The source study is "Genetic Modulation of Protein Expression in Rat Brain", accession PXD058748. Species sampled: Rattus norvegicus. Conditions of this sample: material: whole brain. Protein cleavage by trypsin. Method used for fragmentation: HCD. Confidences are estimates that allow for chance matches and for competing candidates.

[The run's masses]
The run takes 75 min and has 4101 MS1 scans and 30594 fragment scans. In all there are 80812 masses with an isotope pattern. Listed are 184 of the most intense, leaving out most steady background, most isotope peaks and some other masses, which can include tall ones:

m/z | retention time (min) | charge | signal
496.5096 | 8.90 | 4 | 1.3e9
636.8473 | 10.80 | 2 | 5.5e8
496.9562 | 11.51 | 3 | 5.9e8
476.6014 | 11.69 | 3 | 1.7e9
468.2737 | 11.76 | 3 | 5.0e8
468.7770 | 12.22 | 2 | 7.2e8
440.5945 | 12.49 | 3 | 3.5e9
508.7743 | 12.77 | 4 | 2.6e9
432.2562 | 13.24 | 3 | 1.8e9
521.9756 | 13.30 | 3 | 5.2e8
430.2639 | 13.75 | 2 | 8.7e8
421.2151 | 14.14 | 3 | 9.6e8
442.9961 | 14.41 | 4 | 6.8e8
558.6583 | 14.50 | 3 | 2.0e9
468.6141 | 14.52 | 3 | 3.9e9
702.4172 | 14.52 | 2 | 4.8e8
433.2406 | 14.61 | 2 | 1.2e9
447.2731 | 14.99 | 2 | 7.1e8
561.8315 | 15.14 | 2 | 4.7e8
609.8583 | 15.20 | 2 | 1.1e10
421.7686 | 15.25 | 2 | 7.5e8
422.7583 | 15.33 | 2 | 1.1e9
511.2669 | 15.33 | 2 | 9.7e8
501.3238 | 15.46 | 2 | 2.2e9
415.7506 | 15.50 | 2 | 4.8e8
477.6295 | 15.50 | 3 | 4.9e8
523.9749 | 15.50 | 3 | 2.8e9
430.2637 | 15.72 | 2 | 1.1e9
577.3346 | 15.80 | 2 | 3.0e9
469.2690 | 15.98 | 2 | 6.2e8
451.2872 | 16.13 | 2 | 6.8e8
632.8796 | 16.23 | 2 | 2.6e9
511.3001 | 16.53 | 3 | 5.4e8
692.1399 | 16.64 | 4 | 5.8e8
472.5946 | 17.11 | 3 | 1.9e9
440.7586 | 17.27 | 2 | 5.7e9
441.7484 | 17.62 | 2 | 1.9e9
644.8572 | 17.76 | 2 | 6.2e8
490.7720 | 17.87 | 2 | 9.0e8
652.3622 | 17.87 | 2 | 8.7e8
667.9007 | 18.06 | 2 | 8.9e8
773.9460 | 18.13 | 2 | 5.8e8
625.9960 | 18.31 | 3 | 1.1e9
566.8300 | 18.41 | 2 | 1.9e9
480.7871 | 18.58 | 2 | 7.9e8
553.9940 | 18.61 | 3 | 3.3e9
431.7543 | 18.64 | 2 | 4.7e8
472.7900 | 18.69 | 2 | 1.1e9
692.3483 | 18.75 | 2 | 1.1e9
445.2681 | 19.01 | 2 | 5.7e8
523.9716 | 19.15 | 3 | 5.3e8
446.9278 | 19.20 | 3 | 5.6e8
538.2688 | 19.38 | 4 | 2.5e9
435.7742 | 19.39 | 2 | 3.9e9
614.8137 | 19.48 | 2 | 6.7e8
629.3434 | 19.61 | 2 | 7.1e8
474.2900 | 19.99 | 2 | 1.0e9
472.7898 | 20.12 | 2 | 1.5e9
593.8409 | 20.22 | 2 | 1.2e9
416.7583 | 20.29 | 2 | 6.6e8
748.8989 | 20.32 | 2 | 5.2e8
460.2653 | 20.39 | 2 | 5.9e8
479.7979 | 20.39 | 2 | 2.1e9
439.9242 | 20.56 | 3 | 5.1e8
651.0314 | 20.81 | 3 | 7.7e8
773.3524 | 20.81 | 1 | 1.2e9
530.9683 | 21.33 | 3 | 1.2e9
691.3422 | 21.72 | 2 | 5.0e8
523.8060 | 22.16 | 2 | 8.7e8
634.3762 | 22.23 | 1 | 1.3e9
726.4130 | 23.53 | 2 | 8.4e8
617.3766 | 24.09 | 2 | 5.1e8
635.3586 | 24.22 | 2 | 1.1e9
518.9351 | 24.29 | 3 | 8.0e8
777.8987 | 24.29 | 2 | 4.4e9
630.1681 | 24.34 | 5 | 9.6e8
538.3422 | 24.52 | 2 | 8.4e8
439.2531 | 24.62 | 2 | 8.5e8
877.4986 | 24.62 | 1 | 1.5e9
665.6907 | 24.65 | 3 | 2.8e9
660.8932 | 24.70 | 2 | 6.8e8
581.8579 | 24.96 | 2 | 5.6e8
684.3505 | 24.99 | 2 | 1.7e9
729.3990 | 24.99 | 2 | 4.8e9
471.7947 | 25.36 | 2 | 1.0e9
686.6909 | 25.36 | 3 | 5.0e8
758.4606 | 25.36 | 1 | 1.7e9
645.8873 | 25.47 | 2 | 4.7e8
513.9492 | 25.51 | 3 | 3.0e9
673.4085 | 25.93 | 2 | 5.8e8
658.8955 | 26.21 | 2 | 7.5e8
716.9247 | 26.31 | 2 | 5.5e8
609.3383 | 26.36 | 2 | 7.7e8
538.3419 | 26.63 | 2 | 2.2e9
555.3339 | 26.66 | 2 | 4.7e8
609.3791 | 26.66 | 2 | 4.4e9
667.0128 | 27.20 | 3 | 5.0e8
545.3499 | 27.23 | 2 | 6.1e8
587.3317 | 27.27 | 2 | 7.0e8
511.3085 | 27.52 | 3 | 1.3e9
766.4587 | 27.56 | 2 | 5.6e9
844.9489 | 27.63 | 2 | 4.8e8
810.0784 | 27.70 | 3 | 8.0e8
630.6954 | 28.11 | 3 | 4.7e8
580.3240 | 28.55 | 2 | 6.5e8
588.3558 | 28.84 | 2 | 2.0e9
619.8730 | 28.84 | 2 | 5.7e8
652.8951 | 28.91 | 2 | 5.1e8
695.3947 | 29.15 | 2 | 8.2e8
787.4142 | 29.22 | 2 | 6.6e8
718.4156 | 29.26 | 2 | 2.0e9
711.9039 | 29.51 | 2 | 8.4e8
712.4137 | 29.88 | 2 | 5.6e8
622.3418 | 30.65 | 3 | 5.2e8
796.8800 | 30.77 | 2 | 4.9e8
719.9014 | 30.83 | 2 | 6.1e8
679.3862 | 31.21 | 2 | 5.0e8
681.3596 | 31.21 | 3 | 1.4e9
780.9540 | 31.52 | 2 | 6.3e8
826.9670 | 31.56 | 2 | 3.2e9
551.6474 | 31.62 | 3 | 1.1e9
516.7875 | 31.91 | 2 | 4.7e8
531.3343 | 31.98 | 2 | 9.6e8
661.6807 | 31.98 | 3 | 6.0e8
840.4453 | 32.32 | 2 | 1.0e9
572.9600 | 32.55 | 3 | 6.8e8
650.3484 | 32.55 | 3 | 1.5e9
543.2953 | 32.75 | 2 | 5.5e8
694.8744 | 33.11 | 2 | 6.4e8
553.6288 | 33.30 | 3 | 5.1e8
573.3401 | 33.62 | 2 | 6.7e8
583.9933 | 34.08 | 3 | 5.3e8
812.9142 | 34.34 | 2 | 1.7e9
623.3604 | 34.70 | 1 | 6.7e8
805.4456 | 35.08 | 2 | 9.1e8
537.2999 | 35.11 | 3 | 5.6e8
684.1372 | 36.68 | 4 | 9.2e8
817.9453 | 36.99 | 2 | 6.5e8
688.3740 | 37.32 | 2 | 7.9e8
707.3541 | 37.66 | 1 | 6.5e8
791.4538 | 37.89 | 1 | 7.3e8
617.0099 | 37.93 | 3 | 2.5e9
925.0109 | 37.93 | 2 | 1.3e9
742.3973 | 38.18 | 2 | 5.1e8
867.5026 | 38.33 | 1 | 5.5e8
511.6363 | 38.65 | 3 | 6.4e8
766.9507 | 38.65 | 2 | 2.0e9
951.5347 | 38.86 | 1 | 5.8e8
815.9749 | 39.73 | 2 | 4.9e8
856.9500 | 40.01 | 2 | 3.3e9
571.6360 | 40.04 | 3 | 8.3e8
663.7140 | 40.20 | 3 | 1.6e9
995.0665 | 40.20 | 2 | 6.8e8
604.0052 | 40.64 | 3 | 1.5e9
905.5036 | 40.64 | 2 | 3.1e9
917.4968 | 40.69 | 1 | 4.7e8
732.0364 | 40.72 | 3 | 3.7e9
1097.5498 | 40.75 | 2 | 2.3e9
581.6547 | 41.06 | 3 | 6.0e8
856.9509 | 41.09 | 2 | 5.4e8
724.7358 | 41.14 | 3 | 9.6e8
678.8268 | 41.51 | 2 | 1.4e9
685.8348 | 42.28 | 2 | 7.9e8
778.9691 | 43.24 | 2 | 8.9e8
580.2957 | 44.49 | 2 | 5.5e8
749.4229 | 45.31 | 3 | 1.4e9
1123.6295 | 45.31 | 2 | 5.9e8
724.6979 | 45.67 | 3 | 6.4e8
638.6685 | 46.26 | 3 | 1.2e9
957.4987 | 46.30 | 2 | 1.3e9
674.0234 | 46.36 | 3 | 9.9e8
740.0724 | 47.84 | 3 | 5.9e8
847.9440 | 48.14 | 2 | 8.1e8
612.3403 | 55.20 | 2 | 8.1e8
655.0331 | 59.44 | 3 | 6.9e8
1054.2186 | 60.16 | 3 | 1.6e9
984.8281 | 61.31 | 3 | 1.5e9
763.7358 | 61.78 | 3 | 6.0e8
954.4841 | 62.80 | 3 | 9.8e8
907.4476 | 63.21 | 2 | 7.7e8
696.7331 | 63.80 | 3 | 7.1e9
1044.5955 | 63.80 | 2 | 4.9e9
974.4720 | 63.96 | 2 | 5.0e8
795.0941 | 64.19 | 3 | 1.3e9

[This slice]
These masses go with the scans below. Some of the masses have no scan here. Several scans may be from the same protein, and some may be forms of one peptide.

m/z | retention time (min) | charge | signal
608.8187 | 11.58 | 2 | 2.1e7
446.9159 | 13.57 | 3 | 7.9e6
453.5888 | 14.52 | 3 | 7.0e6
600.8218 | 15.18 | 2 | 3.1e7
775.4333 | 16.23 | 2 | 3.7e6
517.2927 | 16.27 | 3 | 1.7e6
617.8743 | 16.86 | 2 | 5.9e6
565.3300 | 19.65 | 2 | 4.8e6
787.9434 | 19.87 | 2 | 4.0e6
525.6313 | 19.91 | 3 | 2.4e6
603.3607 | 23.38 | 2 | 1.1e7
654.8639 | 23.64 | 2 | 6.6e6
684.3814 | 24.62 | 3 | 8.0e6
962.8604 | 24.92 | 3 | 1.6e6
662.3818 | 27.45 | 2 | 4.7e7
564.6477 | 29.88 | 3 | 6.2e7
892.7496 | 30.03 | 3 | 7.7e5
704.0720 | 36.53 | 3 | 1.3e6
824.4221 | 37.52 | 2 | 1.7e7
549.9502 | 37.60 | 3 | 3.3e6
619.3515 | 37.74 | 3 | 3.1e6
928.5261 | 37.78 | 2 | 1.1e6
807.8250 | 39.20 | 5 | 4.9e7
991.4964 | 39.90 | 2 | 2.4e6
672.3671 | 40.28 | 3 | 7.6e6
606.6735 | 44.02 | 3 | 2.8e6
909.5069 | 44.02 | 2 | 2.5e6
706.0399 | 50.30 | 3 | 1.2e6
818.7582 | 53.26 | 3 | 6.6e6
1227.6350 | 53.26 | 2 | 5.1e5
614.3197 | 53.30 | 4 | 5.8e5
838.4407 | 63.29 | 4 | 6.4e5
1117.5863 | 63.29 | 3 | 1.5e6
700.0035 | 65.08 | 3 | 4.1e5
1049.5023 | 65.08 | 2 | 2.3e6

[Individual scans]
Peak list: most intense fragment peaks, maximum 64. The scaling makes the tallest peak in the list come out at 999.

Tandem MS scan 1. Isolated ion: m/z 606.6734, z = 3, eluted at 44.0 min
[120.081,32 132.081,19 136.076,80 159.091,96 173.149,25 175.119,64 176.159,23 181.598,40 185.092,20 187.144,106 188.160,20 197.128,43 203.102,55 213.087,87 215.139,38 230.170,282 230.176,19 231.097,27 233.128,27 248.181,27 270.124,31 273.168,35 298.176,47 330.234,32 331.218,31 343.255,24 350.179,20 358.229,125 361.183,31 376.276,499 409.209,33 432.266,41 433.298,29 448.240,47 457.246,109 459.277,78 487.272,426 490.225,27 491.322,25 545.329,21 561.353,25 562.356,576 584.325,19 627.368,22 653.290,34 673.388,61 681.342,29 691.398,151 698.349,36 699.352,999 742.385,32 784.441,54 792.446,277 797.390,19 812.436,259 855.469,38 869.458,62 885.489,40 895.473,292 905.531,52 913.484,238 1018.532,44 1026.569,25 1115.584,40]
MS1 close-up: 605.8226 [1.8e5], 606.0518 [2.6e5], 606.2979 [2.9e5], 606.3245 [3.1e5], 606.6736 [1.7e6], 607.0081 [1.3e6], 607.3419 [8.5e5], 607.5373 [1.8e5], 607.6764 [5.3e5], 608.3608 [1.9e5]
Fragment matches: y1 at 376.28; y2 at 562.36; y3 at 691.40; y4 at 792.45; y5 at 905.53; b1 at 358.23; b2 at 487.27; b3 at 584.33; b4 at 699.35; b5 at 812.44; b6 at 913.48; b7 at 1026.57; y2-NH3 at 545.33; y2-NH3++ at 273.17; y3-H2O at 673.39; b4-H2O at 681.34; b6-H2O at 895.47; a1 at 330.23; a2 at 459.28; a5 at 784.44; a6 at 885.49; int(PD-CO) at 185.09; int(IT-CO) at 187.14; int(IT-H2O) at 197.13; int(TE-CO) at 203.10; int(PD) at 213.09; int(IT) at 215.14; int(TE) at 231.10; immonium W at 159.09; tag ion at 230.17
Matches:
1. [+229.1629]-QEPDITITEWK[+229.1629] (confident, 99%)
From: Phosphorylase b kinase regulatory subunit (Phkb, Q5RKH5)

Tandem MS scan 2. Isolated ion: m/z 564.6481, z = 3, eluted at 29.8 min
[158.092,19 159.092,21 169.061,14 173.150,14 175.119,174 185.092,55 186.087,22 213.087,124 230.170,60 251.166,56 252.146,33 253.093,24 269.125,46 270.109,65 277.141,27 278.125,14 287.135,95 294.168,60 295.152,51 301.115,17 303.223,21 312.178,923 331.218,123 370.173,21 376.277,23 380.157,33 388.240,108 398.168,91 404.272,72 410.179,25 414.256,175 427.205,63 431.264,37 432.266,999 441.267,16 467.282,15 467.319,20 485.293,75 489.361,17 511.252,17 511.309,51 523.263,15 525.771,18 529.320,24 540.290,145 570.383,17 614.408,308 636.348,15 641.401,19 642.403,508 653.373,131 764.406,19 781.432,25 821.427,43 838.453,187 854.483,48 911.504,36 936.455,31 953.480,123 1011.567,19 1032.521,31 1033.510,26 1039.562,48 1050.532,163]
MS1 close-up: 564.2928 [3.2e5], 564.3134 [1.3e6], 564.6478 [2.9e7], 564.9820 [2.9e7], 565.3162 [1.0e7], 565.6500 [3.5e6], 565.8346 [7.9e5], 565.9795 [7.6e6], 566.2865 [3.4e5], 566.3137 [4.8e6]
Fragment matches: y1 at 175.12; y2 at 312.18; y3 at 427.21; y4 at 540.29; y5 at 653.37; y6 at 781.43; y7 at 838.45; y8 at 953.48; y9 at 1050.53; y9++ at 525.77; b1 at 331.22; b2 at 432.27; b3 at 529.32; b4 at 642.40; b6 at 854.48; b7 at 911.50; b8 at 1039.56; y1-NH3 at 158.09; y2-H2O at 294.17; y2-NH3 at 295.15; y3-NH3 at 410.18; y4-NH3 at 523.26; y5-NH3 at 636.35; y6-NH3 at 764.41; y7-NH3 at 821.43; y8-NH3 at 936.46; y9-H2O at 1032.52; y9-NH3 at 1033.51; b2-H2O at 414.26; b3-H2O at 511.31; a1 at 303.22; a2 at 404.27; a4 at 614.41; a8 at 1011.57; int(PD-CO) at 185.09; int(GQ) at 186.09; int(PD) at 213.09; int(DH) at 253.09; int(PDG) at 270.11; int(DGQ) at 301.12; int(PDGQ) at 398.17; int(PDGQI) at 511.25; tag ion at 230.17
Matches:
1. [+229.1629]-TTPLPDGQILDHR (confident, 99%)
From: Inositol-trisphosphate 3-kinase A (Itpka, P17105)

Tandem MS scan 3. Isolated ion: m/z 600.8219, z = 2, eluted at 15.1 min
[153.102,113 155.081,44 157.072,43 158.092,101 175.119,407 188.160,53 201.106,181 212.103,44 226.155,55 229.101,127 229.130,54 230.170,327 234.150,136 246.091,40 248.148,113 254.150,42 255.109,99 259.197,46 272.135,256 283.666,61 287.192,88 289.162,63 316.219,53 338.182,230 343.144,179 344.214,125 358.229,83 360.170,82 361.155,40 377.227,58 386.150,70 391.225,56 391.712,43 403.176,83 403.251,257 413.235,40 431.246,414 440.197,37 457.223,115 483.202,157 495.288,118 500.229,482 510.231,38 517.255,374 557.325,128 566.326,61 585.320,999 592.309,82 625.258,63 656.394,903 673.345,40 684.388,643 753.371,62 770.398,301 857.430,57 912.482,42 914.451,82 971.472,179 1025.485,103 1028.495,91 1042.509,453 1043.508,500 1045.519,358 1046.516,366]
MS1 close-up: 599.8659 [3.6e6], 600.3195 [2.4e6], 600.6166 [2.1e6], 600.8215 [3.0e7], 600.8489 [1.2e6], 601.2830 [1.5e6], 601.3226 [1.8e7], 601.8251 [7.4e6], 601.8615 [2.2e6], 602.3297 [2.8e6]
Fragment matches: y1 at 175.12; y2 at 289.16; y4 at 517.26; y6 at 673.35; y7 at 770.40; y8 at 857.43; y9 at 914.45; b1 at 287.19; b2 at 344.21; b3 at 431.25; b5 at 585.32; b6 at 684.39; b8 at 912.48; y1-NH3 at 158.09; y2-NH3 at 272.14; y3-NH3 at 403.18; y4-NH3 at 500.23; y7-NH3 at 753.37; b3-H2O at 413.24; a1 at 259.20; a2 at 316.22; a3 at 403.25; a5 at 557.33; a6 at 656.39; prec-NH3++ at 592.31; int(PG) at 155.08; int(PM-CO) at 201.11; int(PM) at 229.10; int(MN) at 246.09; int(PGV) at 254.15; int(PMN) at 343.14; tag ion at 230.17
Matches:
1. [+229.1629]-GGSPGVPMNR (confident, 99%)
From: Monofunctional C1-tetrahydrofolate synthase, mitochondrial (Mthfd1l, B2GUZ3)

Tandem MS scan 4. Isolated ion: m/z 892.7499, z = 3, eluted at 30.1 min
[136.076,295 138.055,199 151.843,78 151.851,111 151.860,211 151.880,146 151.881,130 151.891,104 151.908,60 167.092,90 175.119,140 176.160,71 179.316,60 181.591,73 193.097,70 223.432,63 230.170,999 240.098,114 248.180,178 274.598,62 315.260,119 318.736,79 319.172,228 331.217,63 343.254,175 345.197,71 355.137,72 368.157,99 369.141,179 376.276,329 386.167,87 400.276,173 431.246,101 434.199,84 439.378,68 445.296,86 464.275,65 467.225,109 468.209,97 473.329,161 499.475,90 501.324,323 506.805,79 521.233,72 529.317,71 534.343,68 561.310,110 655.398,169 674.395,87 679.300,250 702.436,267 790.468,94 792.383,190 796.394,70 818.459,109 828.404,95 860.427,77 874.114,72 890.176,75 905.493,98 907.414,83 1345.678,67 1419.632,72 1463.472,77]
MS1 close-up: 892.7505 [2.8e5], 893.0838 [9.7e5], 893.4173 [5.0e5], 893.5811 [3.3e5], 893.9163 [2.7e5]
Fragment matches: y1 at 175.12; y3 at 319.17; y4 at 434.20; y5 at 521.23; y7 at 679.30; y8 at 792.38; y9 at 907.41; b1 at 343.25; b2 at 400.28; b3 at 501.32; b5 at 655.40; b6 at 818.46; b7 at 905.49; a1 at 315.26; a3 at 473.33; a6 at 790.47; immonium Y at 136.08; tag ion at 230.17
Matches:
1. [+229.1629]-IGTPGYSSGGGGGGSGYQDLGTSDSGR (confident, 99%)
From: Leucine zipper putative tumor suppressor 3 (Lzts3, Q8K1Q4)

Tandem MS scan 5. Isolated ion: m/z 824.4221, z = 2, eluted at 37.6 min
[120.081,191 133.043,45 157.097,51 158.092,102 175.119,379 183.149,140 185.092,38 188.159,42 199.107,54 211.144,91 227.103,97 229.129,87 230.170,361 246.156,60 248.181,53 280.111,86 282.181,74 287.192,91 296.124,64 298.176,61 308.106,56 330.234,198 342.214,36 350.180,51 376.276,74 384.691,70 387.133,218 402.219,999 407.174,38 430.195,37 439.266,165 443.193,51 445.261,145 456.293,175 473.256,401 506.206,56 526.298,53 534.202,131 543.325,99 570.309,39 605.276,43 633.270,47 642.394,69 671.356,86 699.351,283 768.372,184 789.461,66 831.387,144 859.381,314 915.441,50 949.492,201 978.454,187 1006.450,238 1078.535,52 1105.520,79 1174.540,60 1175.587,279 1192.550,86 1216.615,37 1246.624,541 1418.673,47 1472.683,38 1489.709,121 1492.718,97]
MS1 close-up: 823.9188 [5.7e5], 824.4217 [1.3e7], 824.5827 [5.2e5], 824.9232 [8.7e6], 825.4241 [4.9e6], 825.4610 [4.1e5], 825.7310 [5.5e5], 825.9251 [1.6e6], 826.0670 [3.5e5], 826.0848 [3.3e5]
Fragment matches: y1 at 175.12; y2 at 246.16; y4 at 456.29; y5 at 543.33; y6 at 642.39; y7 at 789.46; y8 at 949.49; y9 at 1078.54; y10 at 1175.59; y11 at 1246.62; b1 at 287.19; b2 at 402.22; b3 at 473.26; b4 at 570.31; b5 at 699.35; b6 at 859.38; b7 at 1006.45; b8 at 1105.52; b9 at 1192.55; y1-NH3 at 158.09; y2-NH3 at 229.13; y3-NH3 at 342.21; y4-NH3 at 439.27; y5-NH3 at 526.30; b9-H2O at 1174.54; a3 at 445.26; a5 at 671.36; a6 at 831.39; a7 at 978.45; int(SP-CO) at 157.10; int(PL-CO) at 183.15; int(SP) at 185.09; int(PE-CO) at 199.11; int(PL) at 211.14; int(PE) at 227.10; int(C[+57.0215]F-CO) at 280.11; int(PLA) at 282.18; int(SPL) at 298.18; int(C[+57.0215]F) at 308.11; int(PEC[+57.0215]) at 387.13; int(C[+57.0215]FV) at 407.17; int(PEC[+57.0215]F) at 534.20; int(PEC[+57.0215]FV) at 633.27; immonium F at 120.08; immonium C(cam) at 133.04; tag ion at 230.17
Matches:
1. [+229.1629]-GDAPEC[+57.0215]FVSPLAR (confident, 99%)
From: Monofunctional C1-tetrahydrofolate synthase, mitochondrial (Mthfd1l, B2GUZ3)

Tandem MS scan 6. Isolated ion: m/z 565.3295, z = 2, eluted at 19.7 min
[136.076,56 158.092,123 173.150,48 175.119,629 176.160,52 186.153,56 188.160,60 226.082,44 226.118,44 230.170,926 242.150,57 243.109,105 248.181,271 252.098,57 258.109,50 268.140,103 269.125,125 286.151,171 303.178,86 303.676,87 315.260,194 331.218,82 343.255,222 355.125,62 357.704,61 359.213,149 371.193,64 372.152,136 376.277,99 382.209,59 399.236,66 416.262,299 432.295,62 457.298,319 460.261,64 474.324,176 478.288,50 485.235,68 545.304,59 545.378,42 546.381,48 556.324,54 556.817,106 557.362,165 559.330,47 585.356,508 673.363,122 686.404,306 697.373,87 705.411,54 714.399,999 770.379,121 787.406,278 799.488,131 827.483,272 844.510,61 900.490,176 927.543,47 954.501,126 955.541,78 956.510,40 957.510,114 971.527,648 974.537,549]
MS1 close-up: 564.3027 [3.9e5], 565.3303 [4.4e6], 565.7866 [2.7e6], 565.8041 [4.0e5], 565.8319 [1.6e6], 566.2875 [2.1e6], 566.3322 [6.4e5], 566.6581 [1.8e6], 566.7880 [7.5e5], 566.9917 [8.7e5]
Fragment matches: y1 at 175.12; y2 at 303.18; y3 at 416.26; y4 at 545.30; y5 at 673.36; y6 at 787.41; b1 at 343.26; b2 at 457.30; b3 at 585.36; b4 at 714.40; b5 at 827.48; b6 at 955.54; y1-NH3 at 158.09; y2-NH3 at 286.15; y3-NH3 at 399.24; y6-NH3 at 770.38; b4-NH3 at 697.37; a1 at 315.26; a3 at 557.36; a4 at 686.40; a5 at 799.49; a6 at 927.54; prec-H2O++ at 556.32; prec-NH3++ at 556.82; int(IQ) at 242.15; int(NQ) at 243.11; int(QE) at 258.11; int(QEI) at 371.19; int(NQE) at 372.15; int(NQEI) at 485.24; tag ion at 230.17
Matches:
1. [+229.1629]-INQEIQR (likely, 70%)
2. [+229.1629]-LNQELQR (unlikely, 30%)
These differ only by I and L, which have the same mass.
From: Bridge-like lipid transfer protein family member 1 (Bltp1, F1LVK0)

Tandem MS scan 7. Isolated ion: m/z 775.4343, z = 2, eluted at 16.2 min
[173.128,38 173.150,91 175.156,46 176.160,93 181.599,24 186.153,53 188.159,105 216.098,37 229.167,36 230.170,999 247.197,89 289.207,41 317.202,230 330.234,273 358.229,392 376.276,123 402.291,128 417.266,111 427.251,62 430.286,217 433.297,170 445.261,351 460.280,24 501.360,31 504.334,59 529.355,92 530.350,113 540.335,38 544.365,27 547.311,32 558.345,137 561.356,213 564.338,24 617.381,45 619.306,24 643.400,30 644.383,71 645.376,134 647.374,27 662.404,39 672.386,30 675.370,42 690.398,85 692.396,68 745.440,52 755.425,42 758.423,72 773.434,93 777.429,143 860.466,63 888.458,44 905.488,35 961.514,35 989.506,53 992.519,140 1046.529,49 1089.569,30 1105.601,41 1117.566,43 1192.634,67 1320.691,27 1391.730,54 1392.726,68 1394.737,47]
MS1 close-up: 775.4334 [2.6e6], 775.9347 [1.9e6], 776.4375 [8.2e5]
Fragment matches: y1 at 376.28; y2 at 433.30; y3 at 504.33; y4 at 561.36; y5 at 690.40; y6 at 777.43; y7 at 905.49; y8 at 992.52; y9 at 1105.60; y10 at 1192.63; b1 at 358.23; b2 at 445.26; b3 at 558.35; b4 at 645.38; b5 at 773.43; b6 at 860.47; b7 at 989.51; b8 at 1046.53; b9 at 1117.57; y5-H2O at 672.39; y7-NH3 at 888.46; b2-H2O at 427.25; b3-H2O at 540.34; b5-H2O at 755.43; a1 at 330.23; a2 at 417.27; a3 at 530.35; a4 at 617.38; a5 at 745.44; a7 at 961.51; a9 at 1089.57; int(SQ) at 216.10; tag ion at 230.17
Matches:
1. [+229.1629]-QSLSQSEGAGK[+229.1629] (confident, 99%)
From: Oxysterol-binding protein (Osbpl6, D4A0F3)

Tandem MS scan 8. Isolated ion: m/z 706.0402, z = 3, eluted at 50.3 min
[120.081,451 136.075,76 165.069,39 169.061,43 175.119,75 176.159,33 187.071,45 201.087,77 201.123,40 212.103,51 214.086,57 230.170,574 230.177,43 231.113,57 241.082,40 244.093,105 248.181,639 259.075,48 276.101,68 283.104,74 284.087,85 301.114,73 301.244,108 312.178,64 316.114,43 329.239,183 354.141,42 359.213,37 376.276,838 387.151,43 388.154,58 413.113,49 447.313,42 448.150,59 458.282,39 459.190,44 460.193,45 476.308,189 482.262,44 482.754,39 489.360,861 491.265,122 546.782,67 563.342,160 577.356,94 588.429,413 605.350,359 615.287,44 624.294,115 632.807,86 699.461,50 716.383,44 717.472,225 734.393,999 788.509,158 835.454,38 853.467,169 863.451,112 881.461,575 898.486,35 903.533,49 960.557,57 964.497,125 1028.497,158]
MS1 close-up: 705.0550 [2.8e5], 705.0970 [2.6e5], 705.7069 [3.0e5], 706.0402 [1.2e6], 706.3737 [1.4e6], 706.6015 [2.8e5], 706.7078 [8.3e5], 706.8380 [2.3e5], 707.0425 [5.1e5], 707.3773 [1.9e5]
Fragment matches: y1 at 376.28; y2 at 489.36; y3 at 588.43; y4 at 717.47; y5 at 788.51; y6 at 903.53; y7 at 960.56; b1 at 329.24; b2 at 476.31; b3 at 605.35; b4 at 734.39; b5 at 881.46; b6 at 1028.50; y4-H2O at 699.46; b4-H2O at 716.38; b5-H2O at 863.45; b6-CH4SO at 964.50; a1 at 301.24; a3 at 577.36; a5 at 853.47; int(DA) at 187.07; int(AE) at 201.09; int(GDA) at 244.09; int(M[+15.9949]Q) at 276.10; int(QGD) at 301.11; int(DAE) at 316.11; int(M[+15.9949]QGD) at 448.15; immonium F at 120.08; tag ion at 230.17
Matches:
1. [+229.1629]-VFEEFM[+15.9949]QGDAEVLK[+229.1629] (confident, 99%)
From: Inositol-trisphosphate 3-kinase A (Itpka, P17105)

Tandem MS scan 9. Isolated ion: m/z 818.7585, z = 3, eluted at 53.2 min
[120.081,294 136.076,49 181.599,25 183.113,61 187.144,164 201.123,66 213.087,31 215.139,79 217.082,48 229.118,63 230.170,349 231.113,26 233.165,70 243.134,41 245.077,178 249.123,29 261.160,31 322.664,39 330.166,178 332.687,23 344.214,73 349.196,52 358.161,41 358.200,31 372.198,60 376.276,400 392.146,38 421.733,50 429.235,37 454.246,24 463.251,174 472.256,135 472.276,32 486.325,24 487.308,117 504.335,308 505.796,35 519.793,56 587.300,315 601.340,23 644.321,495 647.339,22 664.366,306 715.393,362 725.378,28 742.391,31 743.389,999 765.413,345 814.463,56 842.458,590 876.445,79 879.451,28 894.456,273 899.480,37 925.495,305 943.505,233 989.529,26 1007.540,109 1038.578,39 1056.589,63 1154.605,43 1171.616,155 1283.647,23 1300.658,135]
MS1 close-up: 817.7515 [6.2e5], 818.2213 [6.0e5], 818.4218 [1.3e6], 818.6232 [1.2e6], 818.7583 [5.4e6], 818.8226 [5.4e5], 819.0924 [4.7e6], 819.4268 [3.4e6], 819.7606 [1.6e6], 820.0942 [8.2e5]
Fragment matches: y1 at 376.28; y2 at 504.34; y3 at 664.37; y3++ at 332.69; y4 at 765.41; y5 at 894.46; y6 at 1007.54; y7 at 1154.61; y8 at 1283.65; b1 at 344.21; b2 at 472.28; b3 at 587.30; b4 at 644.32; b5 at 743.39; b6 at 842.46; b7 at 943.51; b8 at 1056.59; b9 at 1171.62; b10 at 1300.66; y2-H2O at 486.33; y2-NH3 at 487.31; y3-NH3 at 647.34; y5-H2O at 876.45; y6-H2O at 989.53; b5-H2O at 725.38; b7-H2O at 925.50; b8-H2O at 1038.58; a5 at 715.39; a6 at 814.46; int(VT-H2O) at 183.11; int(TI-CO) at 187.14; int(VT) at 201.12; int(TI) at 215.14; int(DE-CO) at 217.08; int(ID) at 229.12; int(FL-CO) at 233.17; int(LE) at 243.13; int(DE) at 245.08; int(FL) at 261.16; int(TID) at 330.17; int(IDE) at 358.16; int(DEF) at 392.15; int(VTID) at 429.24; immonium F at 120.08; tag ion at 230.17
Matches:
1. [+229.1629]-NQDGVVTIDEFLETC[+57.0215]QK[+229.1629] (confident, 99%)
From: Calsenilin (Kcnip3, Q9JM47)

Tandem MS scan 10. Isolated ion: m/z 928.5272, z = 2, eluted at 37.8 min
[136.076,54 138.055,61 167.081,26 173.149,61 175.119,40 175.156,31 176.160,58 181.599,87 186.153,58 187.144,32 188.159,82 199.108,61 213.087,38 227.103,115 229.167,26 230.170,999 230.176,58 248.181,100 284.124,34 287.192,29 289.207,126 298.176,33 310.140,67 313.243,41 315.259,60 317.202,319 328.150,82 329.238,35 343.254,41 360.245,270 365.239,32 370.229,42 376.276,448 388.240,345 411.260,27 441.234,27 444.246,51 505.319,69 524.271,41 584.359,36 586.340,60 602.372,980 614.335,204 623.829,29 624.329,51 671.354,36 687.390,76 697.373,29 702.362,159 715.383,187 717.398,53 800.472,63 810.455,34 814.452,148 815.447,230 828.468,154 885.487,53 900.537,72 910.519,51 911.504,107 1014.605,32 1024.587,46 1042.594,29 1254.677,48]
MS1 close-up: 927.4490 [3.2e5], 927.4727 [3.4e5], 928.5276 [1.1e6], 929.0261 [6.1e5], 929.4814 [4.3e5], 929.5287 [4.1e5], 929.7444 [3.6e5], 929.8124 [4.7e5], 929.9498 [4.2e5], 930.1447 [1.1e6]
Fragment matches: y1 at 376.28; y2 at 505.32; y3 at 602.37; y4 at 717.40; y5 at 814.45; b1 at 317.20; b2 at 388.24; b4 at 614.34; b5 at 715.38; b6 at 828.47; b8 at 1042.59; b10 at 1254.68; y3-H2O at 584.36; b2-H2O at 370.23; b5-H2O at 697.37; b6-H2O at 810.46; b7-H2O at 911.50; b8-H2O at 1024.59; a1 at 289.21; a2 at 360.25; a4 at 586.34; a5 at 687.39; a6 at 800.47; a8 at 1014.61; int(PE-CO) at 199.11; int(PD) at 213.09; int(PE) at 227.10; int(PDP) at 310.14; int(PET) at 328.15; int(PETL) at 441.23; tag ion at 230.17
Matches:
1. [+229.1629]-SAPETLTLPDPEK[+229.1629] (confident, 99%)
From: Phosphatidylinositol transfer protein, cytoplasmic 1 (Pitpnc1, A0A8I6A182)

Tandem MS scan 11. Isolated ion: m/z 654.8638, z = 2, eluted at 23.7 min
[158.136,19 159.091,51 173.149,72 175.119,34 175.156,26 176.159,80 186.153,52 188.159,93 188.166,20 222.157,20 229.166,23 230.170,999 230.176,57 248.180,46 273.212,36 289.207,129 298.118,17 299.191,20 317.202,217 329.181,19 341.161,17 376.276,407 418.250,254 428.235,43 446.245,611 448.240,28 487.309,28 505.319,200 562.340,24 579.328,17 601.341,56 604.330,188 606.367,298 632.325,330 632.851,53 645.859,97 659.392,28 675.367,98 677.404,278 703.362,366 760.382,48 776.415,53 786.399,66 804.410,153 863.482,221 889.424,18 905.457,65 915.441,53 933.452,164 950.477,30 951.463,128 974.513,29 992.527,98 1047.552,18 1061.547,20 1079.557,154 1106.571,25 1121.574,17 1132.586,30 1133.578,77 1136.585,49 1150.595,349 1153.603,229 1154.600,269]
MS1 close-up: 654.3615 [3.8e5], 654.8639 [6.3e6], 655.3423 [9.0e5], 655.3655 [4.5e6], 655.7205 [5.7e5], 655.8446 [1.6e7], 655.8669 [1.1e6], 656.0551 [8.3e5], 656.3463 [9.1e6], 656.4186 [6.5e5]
Fragment matches: y1 at 376.28; y2 at 505.32; y3 at 606.37; y4 at 677.40; y5 at 863.48; y6 at 992.53; b1 at 317.20; b2 at 446.25; b3 at 632.33; b4 at 703.36; b5 at 804.41; b6 at 933.45; y2-H2O at 487.31; y4-H2O at 659.39; y6-H2O at 974.51; b2-H2O at 428.24; b5-H2O at 786.40; b6-H2O at 915.44; a1 at 289.21; a2 at 418.25; a3 at 604.33; a4 at 675.37; a5 at 776.42; a6 at 905.46; prec-H2O++ at 645.86; immonium W at 159.09; tag ion at 230.17
Matches:
1. [+229.1629]-SEWATEK[+229.1629] (confident, 99%)
From: Interleukin-6 receptor subunit beta (Il6st, P40190)

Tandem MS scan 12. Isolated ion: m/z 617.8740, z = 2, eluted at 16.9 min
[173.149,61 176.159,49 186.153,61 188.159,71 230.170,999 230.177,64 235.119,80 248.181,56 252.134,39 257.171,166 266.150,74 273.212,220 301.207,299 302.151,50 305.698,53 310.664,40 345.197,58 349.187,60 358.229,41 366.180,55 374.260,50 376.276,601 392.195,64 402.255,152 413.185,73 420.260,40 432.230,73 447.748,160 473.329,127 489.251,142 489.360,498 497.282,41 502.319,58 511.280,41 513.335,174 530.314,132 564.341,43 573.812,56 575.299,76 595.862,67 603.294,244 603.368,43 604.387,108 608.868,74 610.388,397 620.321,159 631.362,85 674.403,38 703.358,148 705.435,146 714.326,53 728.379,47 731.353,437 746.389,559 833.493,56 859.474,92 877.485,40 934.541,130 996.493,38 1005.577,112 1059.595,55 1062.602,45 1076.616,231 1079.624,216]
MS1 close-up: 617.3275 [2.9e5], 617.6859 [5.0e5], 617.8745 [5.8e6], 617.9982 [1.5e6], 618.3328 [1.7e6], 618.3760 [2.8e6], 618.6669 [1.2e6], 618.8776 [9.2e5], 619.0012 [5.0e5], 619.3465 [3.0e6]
Fragment matches: y1 at 376.28; y2 at 489.36; y3 at 604.39; y4 at 705.44; y5 at 833.49; y6 at 934.54; b1 at 301.21; b2 at 402.26; b3 at 530.31; b4 at 631.36; b5 at 746.39; b6 at 859.47; b5-H2O at 728.38; a1 at 273.21; a2 at 374.26; a3 at 502.32; a4 at 603.37; prec-H2O++ at 608.87; tag ion at 230.17
Matches:
1. [+229.1629]-ATQTDIK[+229.1629] (confident, 99%)
From: Bridge-like lipid transfer protein family member 1 (Bltp1, F1LVK0)

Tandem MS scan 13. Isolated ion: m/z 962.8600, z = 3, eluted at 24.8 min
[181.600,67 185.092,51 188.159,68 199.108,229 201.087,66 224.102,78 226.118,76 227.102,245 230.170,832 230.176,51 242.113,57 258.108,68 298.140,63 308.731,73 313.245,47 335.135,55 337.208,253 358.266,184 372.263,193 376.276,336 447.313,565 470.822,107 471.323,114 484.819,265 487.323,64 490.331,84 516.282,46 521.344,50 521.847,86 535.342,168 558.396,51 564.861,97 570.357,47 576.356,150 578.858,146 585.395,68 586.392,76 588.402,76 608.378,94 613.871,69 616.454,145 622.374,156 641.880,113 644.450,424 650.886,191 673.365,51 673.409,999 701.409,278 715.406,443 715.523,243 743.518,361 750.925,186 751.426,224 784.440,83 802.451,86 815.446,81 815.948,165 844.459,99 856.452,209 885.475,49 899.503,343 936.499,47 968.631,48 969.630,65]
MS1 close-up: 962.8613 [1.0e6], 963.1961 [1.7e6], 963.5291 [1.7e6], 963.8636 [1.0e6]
Fragment matches: y1 at 376.28; y2 at 447.31; y3 at 576.36; y4 at 673.41; y4++ at 337.21; y5 at 802.45; y6 at 899.50; b2 at 644.45; b3 at 743.52; b3++ at 372.26; b5 at 968.63; b5++ at 484.82; b6++ at 535.34; b7++ at 578.86; b8++ at 622.37; b9++ at 650.89; b10++ at 715.41; b11++ at 750.93; b12++ at 815.45; y1-H2O at 358.27; y5-H2O at 784.44; b9-H2O++ at 641.88; b14-H2O++ at 885.48; b15-NH3++ at 936.50; a2 at 616.45; a3 at 715.52; int(PE-CO) at 199.11; int(EA) at 201.09; int(PQ) at 226.12; int(PE) at 227.10; int(GEA) at 258.11; int(PEA) at 298.14; tag ion at 230.17; b11++ M+1 at 751.43
Matches:
1. [+229.1629]-GK[+229.1629]VPQTSSGEAEGTTVPEPEAK[+229.1629] (confident, 99%)
From: RCSD domain containing 1 (Rcsd1, A0A8I5YCC4)

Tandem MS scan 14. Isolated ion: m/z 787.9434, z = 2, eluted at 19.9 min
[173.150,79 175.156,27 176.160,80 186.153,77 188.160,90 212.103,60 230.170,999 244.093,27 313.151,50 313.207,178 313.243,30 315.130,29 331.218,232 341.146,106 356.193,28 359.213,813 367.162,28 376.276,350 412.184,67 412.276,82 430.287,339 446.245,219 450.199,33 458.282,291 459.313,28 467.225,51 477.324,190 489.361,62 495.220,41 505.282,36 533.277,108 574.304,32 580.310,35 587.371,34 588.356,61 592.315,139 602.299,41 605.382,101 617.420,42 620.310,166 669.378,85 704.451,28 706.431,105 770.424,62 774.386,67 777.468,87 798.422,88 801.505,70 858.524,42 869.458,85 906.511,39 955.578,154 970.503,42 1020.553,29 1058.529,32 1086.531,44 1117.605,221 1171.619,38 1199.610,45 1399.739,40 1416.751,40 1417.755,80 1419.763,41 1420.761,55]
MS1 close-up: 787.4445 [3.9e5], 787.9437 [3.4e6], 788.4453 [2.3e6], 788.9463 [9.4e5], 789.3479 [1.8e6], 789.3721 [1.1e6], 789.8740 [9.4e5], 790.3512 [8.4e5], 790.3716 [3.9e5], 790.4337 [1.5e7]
Fragment matches: y1 at 376.28; y2 at 489.36; y3 at 617.42; y4 at 704.45; y5 at 801.51; y6 at 858.52; y7 at 955.58; b1 at 331.22; b2 at 446.25; b3 at 533.28; b4 at 620.31; b6 at 774.39; b9 at 1086.53; b10 at 1199.61; b4-H2O at 602.30; a3 at 505.28; a4 at 592.32; a9 at 1058.53; a10 at 1171.62; int(PSQ) at 313.15; int(PGPSQ) at 467.23; int(PGPSQI) at 580.31; tag ion at 230.17
Matches:
1. [+229.1629]-TDSSPGPSQIK[+229.1629] (confident, 99%)
From: Reversion-inducing-cysteine-rich protein with kazal motifs (Reck, A0A8I5ZRL0)

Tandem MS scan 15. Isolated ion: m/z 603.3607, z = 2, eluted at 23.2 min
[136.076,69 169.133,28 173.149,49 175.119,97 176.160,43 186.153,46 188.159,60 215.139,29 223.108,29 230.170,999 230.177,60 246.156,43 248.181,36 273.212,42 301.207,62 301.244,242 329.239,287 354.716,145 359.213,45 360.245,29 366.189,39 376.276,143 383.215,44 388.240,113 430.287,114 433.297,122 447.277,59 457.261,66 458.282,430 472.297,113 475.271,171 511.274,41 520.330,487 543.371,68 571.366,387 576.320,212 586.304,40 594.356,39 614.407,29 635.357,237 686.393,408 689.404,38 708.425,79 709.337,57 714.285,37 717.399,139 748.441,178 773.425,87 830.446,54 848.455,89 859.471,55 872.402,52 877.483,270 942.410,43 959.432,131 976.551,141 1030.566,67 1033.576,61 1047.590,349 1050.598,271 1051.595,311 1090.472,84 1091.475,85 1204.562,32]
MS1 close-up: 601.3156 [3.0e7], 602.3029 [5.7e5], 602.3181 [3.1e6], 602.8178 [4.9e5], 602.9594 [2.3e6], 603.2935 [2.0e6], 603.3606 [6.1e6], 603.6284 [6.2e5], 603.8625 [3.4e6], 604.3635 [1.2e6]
Fragment matches: y1 at 376.28; y2 at 433.30; y3 at 520.33; y4 at 635.36; y5 at 748.44; y6 at 877.48; b1 at 329.24; b2 at 458.28; b3 at 571.37; b4 at 686.39; b5 at 773.43; b6 at 830.45; y6-H2O at 859.47; a1 at 301.24; a2 at 430.29; a3 at 543.37; prec-H2O++ at 594.36; tag ion at 230.17
Matches:
1. [+229.1629]-VEIDSGK[+229.1629] (confident, 99%)
From: Bridge-like lipid transfer protein family member 1 (Bltp1, F1LVK0)

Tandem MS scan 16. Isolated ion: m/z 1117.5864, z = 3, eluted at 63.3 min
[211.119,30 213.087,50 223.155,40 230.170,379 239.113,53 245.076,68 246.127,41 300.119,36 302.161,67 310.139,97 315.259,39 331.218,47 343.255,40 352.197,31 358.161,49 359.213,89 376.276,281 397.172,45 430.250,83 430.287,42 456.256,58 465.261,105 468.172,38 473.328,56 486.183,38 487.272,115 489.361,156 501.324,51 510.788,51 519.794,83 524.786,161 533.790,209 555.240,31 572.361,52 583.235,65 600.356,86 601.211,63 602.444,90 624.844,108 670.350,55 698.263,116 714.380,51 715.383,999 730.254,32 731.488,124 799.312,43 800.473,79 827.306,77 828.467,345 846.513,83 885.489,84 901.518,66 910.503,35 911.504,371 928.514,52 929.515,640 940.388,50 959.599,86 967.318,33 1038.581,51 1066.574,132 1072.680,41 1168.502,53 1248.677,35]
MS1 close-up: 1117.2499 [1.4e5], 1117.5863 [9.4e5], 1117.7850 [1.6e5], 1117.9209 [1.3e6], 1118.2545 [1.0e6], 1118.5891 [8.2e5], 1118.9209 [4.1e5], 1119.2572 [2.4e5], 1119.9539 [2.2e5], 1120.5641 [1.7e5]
Fragment matches: y1 at 376.28; y2 at 489.36; y3 at 602.44; y4 at 731.49; y5 at 846.51; y6 at 959.60; y7 at 1072.68; b1 at 359.21; b2 at 430.25; b3 at 487.27; b4 at 600.36; b5 at 715.38; b6 at 828.47; b7 at 929.52; b8 at 1066.57; b8++ at 533.79; b10++ at 670.35; b7-H2O at 911.50; b8-H2O++ at 524.79; a1 at 331.22; a4 at 572.36; a6 at 800.47; a7 at 901.52; a8 at 1038.58; int(TH-CO) at 211.12; int(PD) at 213.09; int(TH) at 239.11; int(ED) at 245.08; int(PDS) at 300.12; int(PPD) at 310.14; int(ITH) at 352.20; int(DEI) at 358.16; int(PPDS) at 397.17; int(PDSGE) at 486.18; int(PPDSGE) at 583.24; int(PDSGED) at 601.21; tag ion at 230.17
Matches:
1. [+229.1629]-EAGLDITHIC[+57.0215]LPPDSGEDEIIDEILK[+229.1629] (confident, 99%)
From: Monofunctional C1-tetrahydrofolate synthase, mitochondrial (Mthfd1l, B2GUZ3)

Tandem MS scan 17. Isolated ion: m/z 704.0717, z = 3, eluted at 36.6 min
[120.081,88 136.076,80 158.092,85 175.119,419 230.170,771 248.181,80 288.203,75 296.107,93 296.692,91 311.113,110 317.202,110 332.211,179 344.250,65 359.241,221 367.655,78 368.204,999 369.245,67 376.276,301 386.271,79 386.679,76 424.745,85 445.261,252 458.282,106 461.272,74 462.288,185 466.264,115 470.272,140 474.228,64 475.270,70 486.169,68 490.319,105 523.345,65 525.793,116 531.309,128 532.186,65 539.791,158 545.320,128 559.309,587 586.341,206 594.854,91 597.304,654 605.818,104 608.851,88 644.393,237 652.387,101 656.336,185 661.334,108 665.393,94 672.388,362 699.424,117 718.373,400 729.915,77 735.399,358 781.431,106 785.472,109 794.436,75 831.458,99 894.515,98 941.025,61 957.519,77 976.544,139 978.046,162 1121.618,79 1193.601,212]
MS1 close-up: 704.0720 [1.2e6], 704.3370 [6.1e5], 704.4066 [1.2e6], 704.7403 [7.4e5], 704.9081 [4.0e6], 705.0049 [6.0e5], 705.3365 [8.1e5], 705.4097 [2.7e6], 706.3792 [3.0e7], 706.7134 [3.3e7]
Fragment matches: y1 at 376.28; y2 at 523.35; y3 at 652.39; y4 at 781.43; y5 at 894.52; b1 at 317.20; b7++ at 608.85; b8++ at 665.39; b9++ at 729.92; b10++ at 794.44; a3 at 475.27; immonium F at 120.08; tag ion at 230.17
Matches:
1. [+229.1629]-SEGK[+229.1629]QEVLEEFK[+229.1629] (confident, 99%)
From: Phospholipid-transporting ATPase ABCA3 (Abca3, A0A0G2K1Q8)

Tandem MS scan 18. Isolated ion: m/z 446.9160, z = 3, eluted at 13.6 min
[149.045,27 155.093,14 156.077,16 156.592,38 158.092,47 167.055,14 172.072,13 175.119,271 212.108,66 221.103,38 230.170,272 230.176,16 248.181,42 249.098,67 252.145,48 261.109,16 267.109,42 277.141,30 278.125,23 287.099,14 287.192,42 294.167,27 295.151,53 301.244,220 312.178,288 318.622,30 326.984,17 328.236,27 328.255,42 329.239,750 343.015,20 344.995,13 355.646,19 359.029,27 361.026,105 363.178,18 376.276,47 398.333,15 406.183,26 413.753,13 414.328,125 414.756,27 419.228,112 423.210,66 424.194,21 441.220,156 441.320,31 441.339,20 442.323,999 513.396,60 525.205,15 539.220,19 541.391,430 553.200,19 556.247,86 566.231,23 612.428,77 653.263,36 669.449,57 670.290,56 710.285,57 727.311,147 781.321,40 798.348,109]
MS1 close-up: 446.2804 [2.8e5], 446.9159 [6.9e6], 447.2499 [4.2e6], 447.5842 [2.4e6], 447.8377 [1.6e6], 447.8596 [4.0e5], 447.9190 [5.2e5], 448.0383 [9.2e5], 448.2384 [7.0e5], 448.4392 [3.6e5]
Fragment matches: y1 at 175.12; y2 at 312.18; y2++ at 156.59; y3 at 441.22; y4 at 556.25; y5 at 670.29; y6 at 727.31; y7 at 798.35; b1 at 329.24; b2 at 442.32; b3 at 541.39; b4 at 612.43; b5 at 669.45; y1-NH3 at 158.09; y2-H2O at 294.17; y2-NH3 at 295.15; y3-H2O at 423.21; y3-NH3 at 424.19; y3-H2O++ at 212.11; y4-NH3 at 539.22; y5-NH3 at 653.26; y6-NH3 at 710.29; y6-NH3++ at 355.65; y7-NH3 at 781.32; a1 at 301.24; a2 at 414.33; a3 at 513.40; int(GN) at 172.07; int(EH-H2O) at 249.10; int(EH) at 267.11; int(GND) at 287.10; tag ion at 230.17
Matches:
1. [+229.1629]-VIVAGNDEHR (confident, 99%)
From: Polyprenol dehydrogenase (Dhrsx, A0A8J8YGQ6)

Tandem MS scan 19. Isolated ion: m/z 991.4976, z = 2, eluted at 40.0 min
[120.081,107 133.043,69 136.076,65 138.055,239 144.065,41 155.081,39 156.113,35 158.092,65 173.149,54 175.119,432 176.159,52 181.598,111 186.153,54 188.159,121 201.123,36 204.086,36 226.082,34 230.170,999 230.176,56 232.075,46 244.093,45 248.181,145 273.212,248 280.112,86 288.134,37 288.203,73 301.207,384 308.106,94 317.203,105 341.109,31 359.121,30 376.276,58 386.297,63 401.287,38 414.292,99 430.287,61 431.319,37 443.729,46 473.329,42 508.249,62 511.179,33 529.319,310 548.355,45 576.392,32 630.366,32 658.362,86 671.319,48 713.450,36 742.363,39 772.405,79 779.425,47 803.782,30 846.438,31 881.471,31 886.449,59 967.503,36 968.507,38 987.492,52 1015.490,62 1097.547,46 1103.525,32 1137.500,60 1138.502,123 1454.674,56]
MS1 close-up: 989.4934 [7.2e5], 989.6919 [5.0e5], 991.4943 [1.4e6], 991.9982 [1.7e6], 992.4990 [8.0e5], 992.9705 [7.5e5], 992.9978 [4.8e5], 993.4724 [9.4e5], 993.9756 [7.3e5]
Fragment matches: y1 at 175.12; y2 at 288.20; y3 at 401.29; y4 at 548.36; y6 at 779.43; y8 at 967.50; b1 at 301.21; b2 at 414.29; b3 at 529.32; b4 at 658.36; b5 at 772.41; b6 at 886.45; b7 at 1015.49; y1-NH3 at 158.09; a1 at 273.21; a2 at 386.30; a4 at 630.37; a7 at 987.49; int(DEN-H2O) at 341.11; int(DEN) at 359.12; immonium F at 120.08; immonium C(cam) at 133.04; tag ion at 230.17; y8 M+1 at 968.51
Matches:
1. [+229.1629]-AIDENNESTAC[+57.0215]FLIR (confident, 99%)
From: Ankyrin repeat and FYVE domain containing 1 (Ankfy1, A0A8I5Y6Q8)

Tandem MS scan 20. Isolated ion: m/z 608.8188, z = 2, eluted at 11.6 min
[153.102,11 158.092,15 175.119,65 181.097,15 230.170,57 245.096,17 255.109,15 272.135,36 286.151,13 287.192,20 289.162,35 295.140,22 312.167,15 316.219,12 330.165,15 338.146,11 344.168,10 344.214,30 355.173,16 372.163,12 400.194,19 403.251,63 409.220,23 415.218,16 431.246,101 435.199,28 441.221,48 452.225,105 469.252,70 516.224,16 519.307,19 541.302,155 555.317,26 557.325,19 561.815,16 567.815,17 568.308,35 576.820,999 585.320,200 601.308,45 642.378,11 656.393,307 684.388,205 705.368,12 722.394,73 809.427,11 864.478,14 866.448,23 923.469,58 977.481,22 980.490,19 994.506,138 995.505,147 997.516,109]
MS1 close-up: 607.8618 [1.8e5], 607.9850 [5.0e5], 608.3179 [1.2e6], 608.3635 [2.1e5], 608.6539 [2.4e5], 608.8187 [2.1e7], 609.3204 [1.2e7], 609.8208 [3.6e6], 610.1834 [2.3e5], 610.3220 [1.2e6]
Against scan 3, the neutral mass is about 15.99 Da heavier. The peaks in common include scan 3's b1, b2, b3, b5, b6, y1 and y2.
Fragment matches: y1 at 175.12; y2 at 289.16; b1 at 287.19; b2 at 344.21; b3 at 431.25; b5 at 585.32; b6 at 684.39; y1-NH3 at 158.09; y2-NH3 at 272.14; y4-CH4SO at 469.25; y4-NH3 at 516.22; y7-CH4SO at 722.39; y8-CH4SO at 809.43; y9-CH4SO at 866.45; b8-CH4SO at 864.48; a2 at 316.22; a3 at 403.25; a5 at 557.33; a6 at 656.39; prec-CH4SO++ at 576.82; tag ion at 230.17
Matches:
1. [+229.1629]-GGSPGVPM[+15.9949]NR (confident, 99%)
From: Monofunctional C1-tetrahydrofolate synthase, mitochondrial (Mthfd1l, B2GUZ3)

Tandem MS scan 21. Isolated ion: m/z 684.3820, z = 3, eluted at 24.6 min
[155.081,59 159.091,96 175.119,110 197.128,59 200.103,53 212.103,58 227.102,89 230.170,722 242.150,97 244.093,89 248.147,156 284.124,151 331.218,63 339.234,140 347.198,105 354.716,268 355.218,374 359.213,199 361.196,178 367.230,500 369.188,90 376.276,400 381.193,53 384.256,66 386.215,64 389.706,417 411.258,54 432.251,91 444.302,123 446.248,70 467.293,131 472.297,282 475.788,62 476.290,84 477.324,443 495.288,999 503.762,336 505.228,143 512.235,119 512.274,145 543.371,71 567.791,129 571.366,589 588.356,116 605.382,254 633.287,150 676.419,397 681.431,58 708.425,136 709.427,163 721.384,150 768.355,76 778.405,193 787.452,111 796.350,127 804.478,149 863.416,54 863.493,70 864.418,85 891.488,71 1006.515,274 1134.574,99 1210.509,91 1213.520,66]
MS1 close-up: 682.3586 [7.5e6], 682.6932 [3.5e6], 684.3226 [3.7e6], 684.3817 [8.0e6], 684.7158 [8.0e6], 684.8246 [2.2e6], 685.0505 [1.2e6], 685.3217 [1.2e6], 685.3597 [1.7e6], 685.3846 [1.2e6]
Fragment matches: y1 at 376.28; y2 at 477.32; y3 at 605.38; y4 at 676.42; y5 at 804.48; b1 at 367.23; b2 at 495.29; b2++ at 248.15; b4 at 721.38; b4++ at 361.20; b5 at 778.41; b5++ at 389.71; b6 at 891.49; b6++ at 446.25; b7 at 1006.52; b7++ at 503.76; b8 at 1134.57; b8++ at 567.79; y3-NH3 at 588.36; y5-NH3 at 787.45; b5-NH3++ at 381.19; a1 at 339.23; a2 at 467.29; a6 at 863.49; int(QA) at 200.10; int(PE) at 227.10; int(QL) at 242.15; int(DQ) at 244.09; int(PEG) at 284.12; int(PEGLD) at 512.24; tag ion at 230.17
Matches:
1. [+229.1629]-HQPEGLDQLQAQTK[+229.1629] (confident, 99%)
From: Calsenilin (Kcnip3, Q9JM47)

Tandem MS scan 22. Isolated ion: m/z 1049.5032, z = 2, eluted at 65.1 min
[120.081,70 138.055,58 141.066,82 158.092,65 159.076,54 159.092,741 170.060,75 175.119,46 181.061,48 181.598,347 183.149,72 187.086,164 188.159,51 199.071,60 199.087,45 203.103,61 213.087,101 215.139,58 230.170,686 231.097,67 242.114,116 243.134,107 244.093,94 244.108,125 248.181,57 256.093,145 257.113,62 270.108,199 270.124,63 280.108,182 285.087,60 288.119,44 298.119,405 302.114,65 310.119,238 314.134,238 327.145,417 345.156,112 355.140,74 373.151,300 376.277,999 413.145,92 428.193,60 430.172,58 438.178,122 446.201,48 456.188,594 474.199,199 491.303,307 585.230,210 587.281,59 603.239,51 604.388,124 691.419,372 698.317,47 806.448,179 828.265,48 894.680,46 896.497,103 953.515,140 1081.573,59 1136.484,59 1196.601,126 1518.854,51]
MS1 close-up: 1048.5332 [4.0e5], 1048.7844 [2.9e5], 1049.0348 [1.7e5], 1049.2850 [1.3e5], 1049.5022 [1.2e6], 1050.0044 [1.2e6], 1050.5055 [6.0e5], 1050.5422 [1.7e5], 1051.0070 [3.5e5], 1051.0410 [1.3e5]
Fragment matches: y1 at 376.28; y2 at 491.30; y3 at 604.39; y4 at 691.42; y5 at 806.45; y6 at 953.52; y7 at 1081.57; y8 at 1196.60; b3 at 373.15; b4 at 474.20; b5 at 603.24; b2-H2O at 298.12; b3-H2O at 355.14; b4-H2O at 456.19; b5-H2O at 585.23; b6-H2O at 698.32; a3 at 345.16; a4 at 446.20; int(GT-H2O) at 141.07; int(GT) at 159.08; int(TE-CO) at 203.10; int(TE-H2O) at 213.09; int(EL-CO) at 215.14; int(TE) at 231.10; int(EL) at 243.13; int(DQ) at 244.09; int(WG) at 244.11; int(GTE-H2O) at 270.11; int(GTE) at 288.12; int(WD) at 302.11; int(WDQ) at 430.17; immonium F at 120.08; immonium W at 159.09; tag ion at 230.17
Matches:
1. [+42.0106]-SWGTELWDQFDSLDK[+229.1629] (confident, 99%)
From: Formin-binding protein 1-like (Fnbp1l, Q2HWF0)

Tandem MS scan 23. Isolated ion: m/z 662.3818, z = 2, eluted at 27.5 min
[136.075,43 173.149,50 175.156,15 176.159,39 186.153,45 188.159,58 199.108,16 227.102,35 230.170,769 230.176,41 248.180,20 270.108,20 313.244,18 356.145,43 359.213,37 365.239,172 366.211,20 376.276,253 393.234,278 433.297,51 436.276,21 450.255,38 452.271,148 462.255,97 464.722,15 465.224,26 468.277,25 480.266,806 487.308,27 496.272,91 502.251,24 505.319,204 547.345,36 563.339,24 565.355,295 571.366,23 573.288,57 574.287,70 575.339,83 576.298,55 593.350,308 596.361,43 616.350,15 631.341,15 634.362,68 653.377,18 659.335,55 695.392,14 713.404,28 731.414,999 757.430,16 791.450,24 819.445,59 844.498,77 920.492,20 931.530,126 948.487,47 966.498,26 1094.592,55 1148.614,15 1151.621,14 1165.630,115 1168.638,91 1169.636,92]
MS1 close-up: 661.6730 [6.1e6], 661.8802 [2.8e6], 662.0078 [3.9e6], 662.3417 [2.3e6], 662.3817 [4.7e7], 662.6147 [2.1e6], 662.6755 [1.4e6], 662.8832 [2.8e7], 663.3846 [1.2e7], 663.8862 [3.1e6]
Fragment matches: y1 at 376.28; y2 at 505.32; y3 at 634.36; y4 at 731.41; y4++ at 366.21; y5 at 844.50; y6 at 931.53; b1 at 393.23; b2 at 480.27; b3 at 593.35; b5 at 819.45; b6 at 948.49; y2-H2O at 487.31; y3-H2O at 616.35; y4-H2O at 713.40; b2-H2O at 462.26; b3-H2O at 575.34; a1 at 365.24; a2 at 452.27; a3 at 565.36; a5 at 791.45; a6 at 920.49; prec-H2O++ at 653.38; int(PE-CO) at 199.11; int(PE) at 227.10; int(PEE) at 356.15; immonium Y at 136.08; tag ion at 230.17
Matches:
1. [+229.1629]-YSIPEEK[+229.1629] (confident, 99%)
From: Calcium uptake protein 3, mitochondrial (Micu3, A0A8I6A2H6)

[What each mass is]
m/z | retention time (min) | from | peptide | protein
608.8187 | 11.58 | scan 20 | [+229.1629]-GGSPGVPM[+15.9949]NR | Mthfd1l
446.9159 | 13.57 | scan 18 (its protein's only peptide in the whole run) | [+229.1629]-VIVAGNDEHR | Dhrsx (rests on one peptide)
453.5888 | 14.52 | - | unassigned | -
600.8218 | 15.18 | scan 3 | [+229.1629]-GGSPGVPMNR | Mthfd1l
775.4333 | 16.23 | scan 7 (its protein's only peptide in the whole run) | [+229.1629]-QSLSQSEGAGK[+229.1629] | Osbpl6 (rests on one peptide)
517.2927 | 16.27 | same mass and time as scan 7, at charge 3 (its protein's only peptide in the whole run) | [+229.1629]-QSLSQSEGAGK[+229.1629] | Osbpl6 (rests on one peptide)
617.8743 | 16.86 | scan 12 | [+229.1629]-ATQTDIK[+229.1629] | Bltp1
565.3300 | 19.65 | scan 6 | [+229.1629]-INQEIQR (I or L uncertain) | Bltp1
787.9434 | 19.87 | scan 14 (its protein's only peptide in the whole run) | [+229.1629]-TDSSPGPSQIK[+229.1629] | Reck (rests on one peptide)
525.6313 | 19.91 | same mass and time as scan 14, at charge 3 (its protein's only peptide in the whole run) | [+229.1629]-TDSSPGPSQIK[+229.1629] | Reck (rests on one peptide)
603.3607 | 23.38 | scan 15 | [+229.1629]-VEIDSGK[+229.1629] | Bltp1
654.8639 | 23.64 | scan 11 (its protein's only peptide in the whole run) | [+229.1629]-SEWATEK[+229.1629] | Il6st (rests on one peptide)
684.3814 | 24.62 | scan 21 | [+229.1629]-HQPEGLDQLQAQTK[+229.1629] | Kcnip3
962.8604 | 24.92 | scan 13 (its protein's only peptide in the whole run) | [+229.1629]-GK[+229.1629]VPQTSSGEAEGTTVPEPEAK[+229.1629] | Rcsd1 (rests on one peptide)
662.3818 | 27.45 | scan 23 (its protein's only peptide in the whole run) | [+229.1629]-YSIPEEK[+229.1629] | Micu3 (rests on one peptide)
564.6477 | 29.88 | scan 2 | [+229.1629]-TTPLPDGQILDHR | Itpka
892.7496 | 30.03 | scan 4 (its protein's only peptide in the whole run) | [+229.1629]-IGTPGYSSGGGGGGSGYQDLGTSDSGR | Lzts3 (rests on one peptide)
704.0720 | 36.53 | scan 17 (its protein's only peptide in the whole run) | [+229.1629]-SEGK[+229.1629]QEVLEEFK[+229.1629] | Abca3 (rests on one peptide)
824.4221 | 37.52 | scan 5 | [+229.1629]-GDAPEC[+57.0215]FVSPLAR | Mthfd1l
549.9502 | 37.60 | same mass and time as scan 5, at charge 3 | [+229.1629]-GDAPEC[+57.0215]FVSPLAR | Mthfd1l
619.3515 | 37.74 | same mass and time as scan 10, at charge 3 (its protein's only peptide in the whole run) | [+229.1629]-SAPETLTLPDPEK[+229.1629] | Pitpnc1 (rests on one peptide)
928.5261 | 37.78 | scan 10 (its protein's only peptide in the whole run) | [+229.1629]-SAPETLTLPDPEK[+229.1629] | Pitpnc1 (rests on one peptide)
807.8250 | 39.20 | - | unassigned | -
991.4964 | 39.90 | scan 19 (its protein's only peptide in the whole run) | [+229.1629]-AIDENNESTAC[+57.0215]FLIR | Ankfy1 (rests on one peptide)
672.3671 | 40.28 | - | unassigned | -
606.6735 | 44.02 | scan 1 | [+229.1629]-QEPDITITEWK[+229.1629] | Phkb
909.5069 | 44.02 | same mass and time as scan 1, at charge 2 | [+229.1629]-QEPDITITEWK[+229.1629] | Phkb
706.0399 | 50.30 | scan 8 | [+229.1629]-VFEEFM[+15.9949]QGDAEVLK[+229.1629] | Itpka
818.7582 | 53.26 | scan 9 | [+229.1629]-NQDGVVTIDEFLETC[+57.0215]QK[+229.1629] | Kcnip3
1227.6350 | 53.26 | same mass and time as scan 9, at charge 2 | [+229.1629]-NQDGVVTIDEFLETC[+57.0215]QK[+229.1629] | Kcnip3
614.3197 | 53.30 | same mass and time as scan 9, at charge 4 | [+229.1629]-NQDGVVTIDEFLETC[+57.0215]QK[+229.1629] | Kcnip3
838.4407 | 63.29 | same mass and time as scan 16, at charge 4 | [+229.1629]-EAGLDITHIC[+57.0215]LPPDSGEDEIIDEILK[+229.1629] | Mthfd1l
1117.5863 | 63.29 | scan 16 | [+229.1629]-EAGLDITHIC[+57.0215]LPPDSGEDEIIDEILK[+229.1629] | Mthfd1l
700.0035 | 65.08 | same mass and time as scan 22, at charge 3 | [+42.0106]-SWGTELWDQFDSLDK[+229.1629] | Fnbp1l
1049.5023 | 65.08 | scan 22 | [+42.0106]-SWGTELWDQFDSLDK[+229.1629] | Fnbp1l

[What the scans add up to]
- Scans 2 and 8: 2 peptides of Inositol-trisphosphate 3-kinase A (Itpka, P17105). These scans cover residues 356-369 and 418-430 of its 459 residues.
- Scans 3, 5, 16 and 20: 3 peptides of Monofunctional C1-tetrahydrofolate synthase, mitochondrial (Mthfd1l, B2GUZ3). These scans cover residues 120-145, 192-204 and 301-310 of its 977 residues.
- Scans 6, 12 and 15: 3 peptides of Bridge-like lipid transfer protein family member 1 (Bltp1, F1LVK0). These scans cover residues 2587-2593, 3616-3622 and 3868-3874 of its 5042 residues.
- Scans 9 and 21: 2 peptides of Calsenilin (Kcnip3, Q9JM47). These scans cover residues 74-87 and 225-241 of its 256 residues.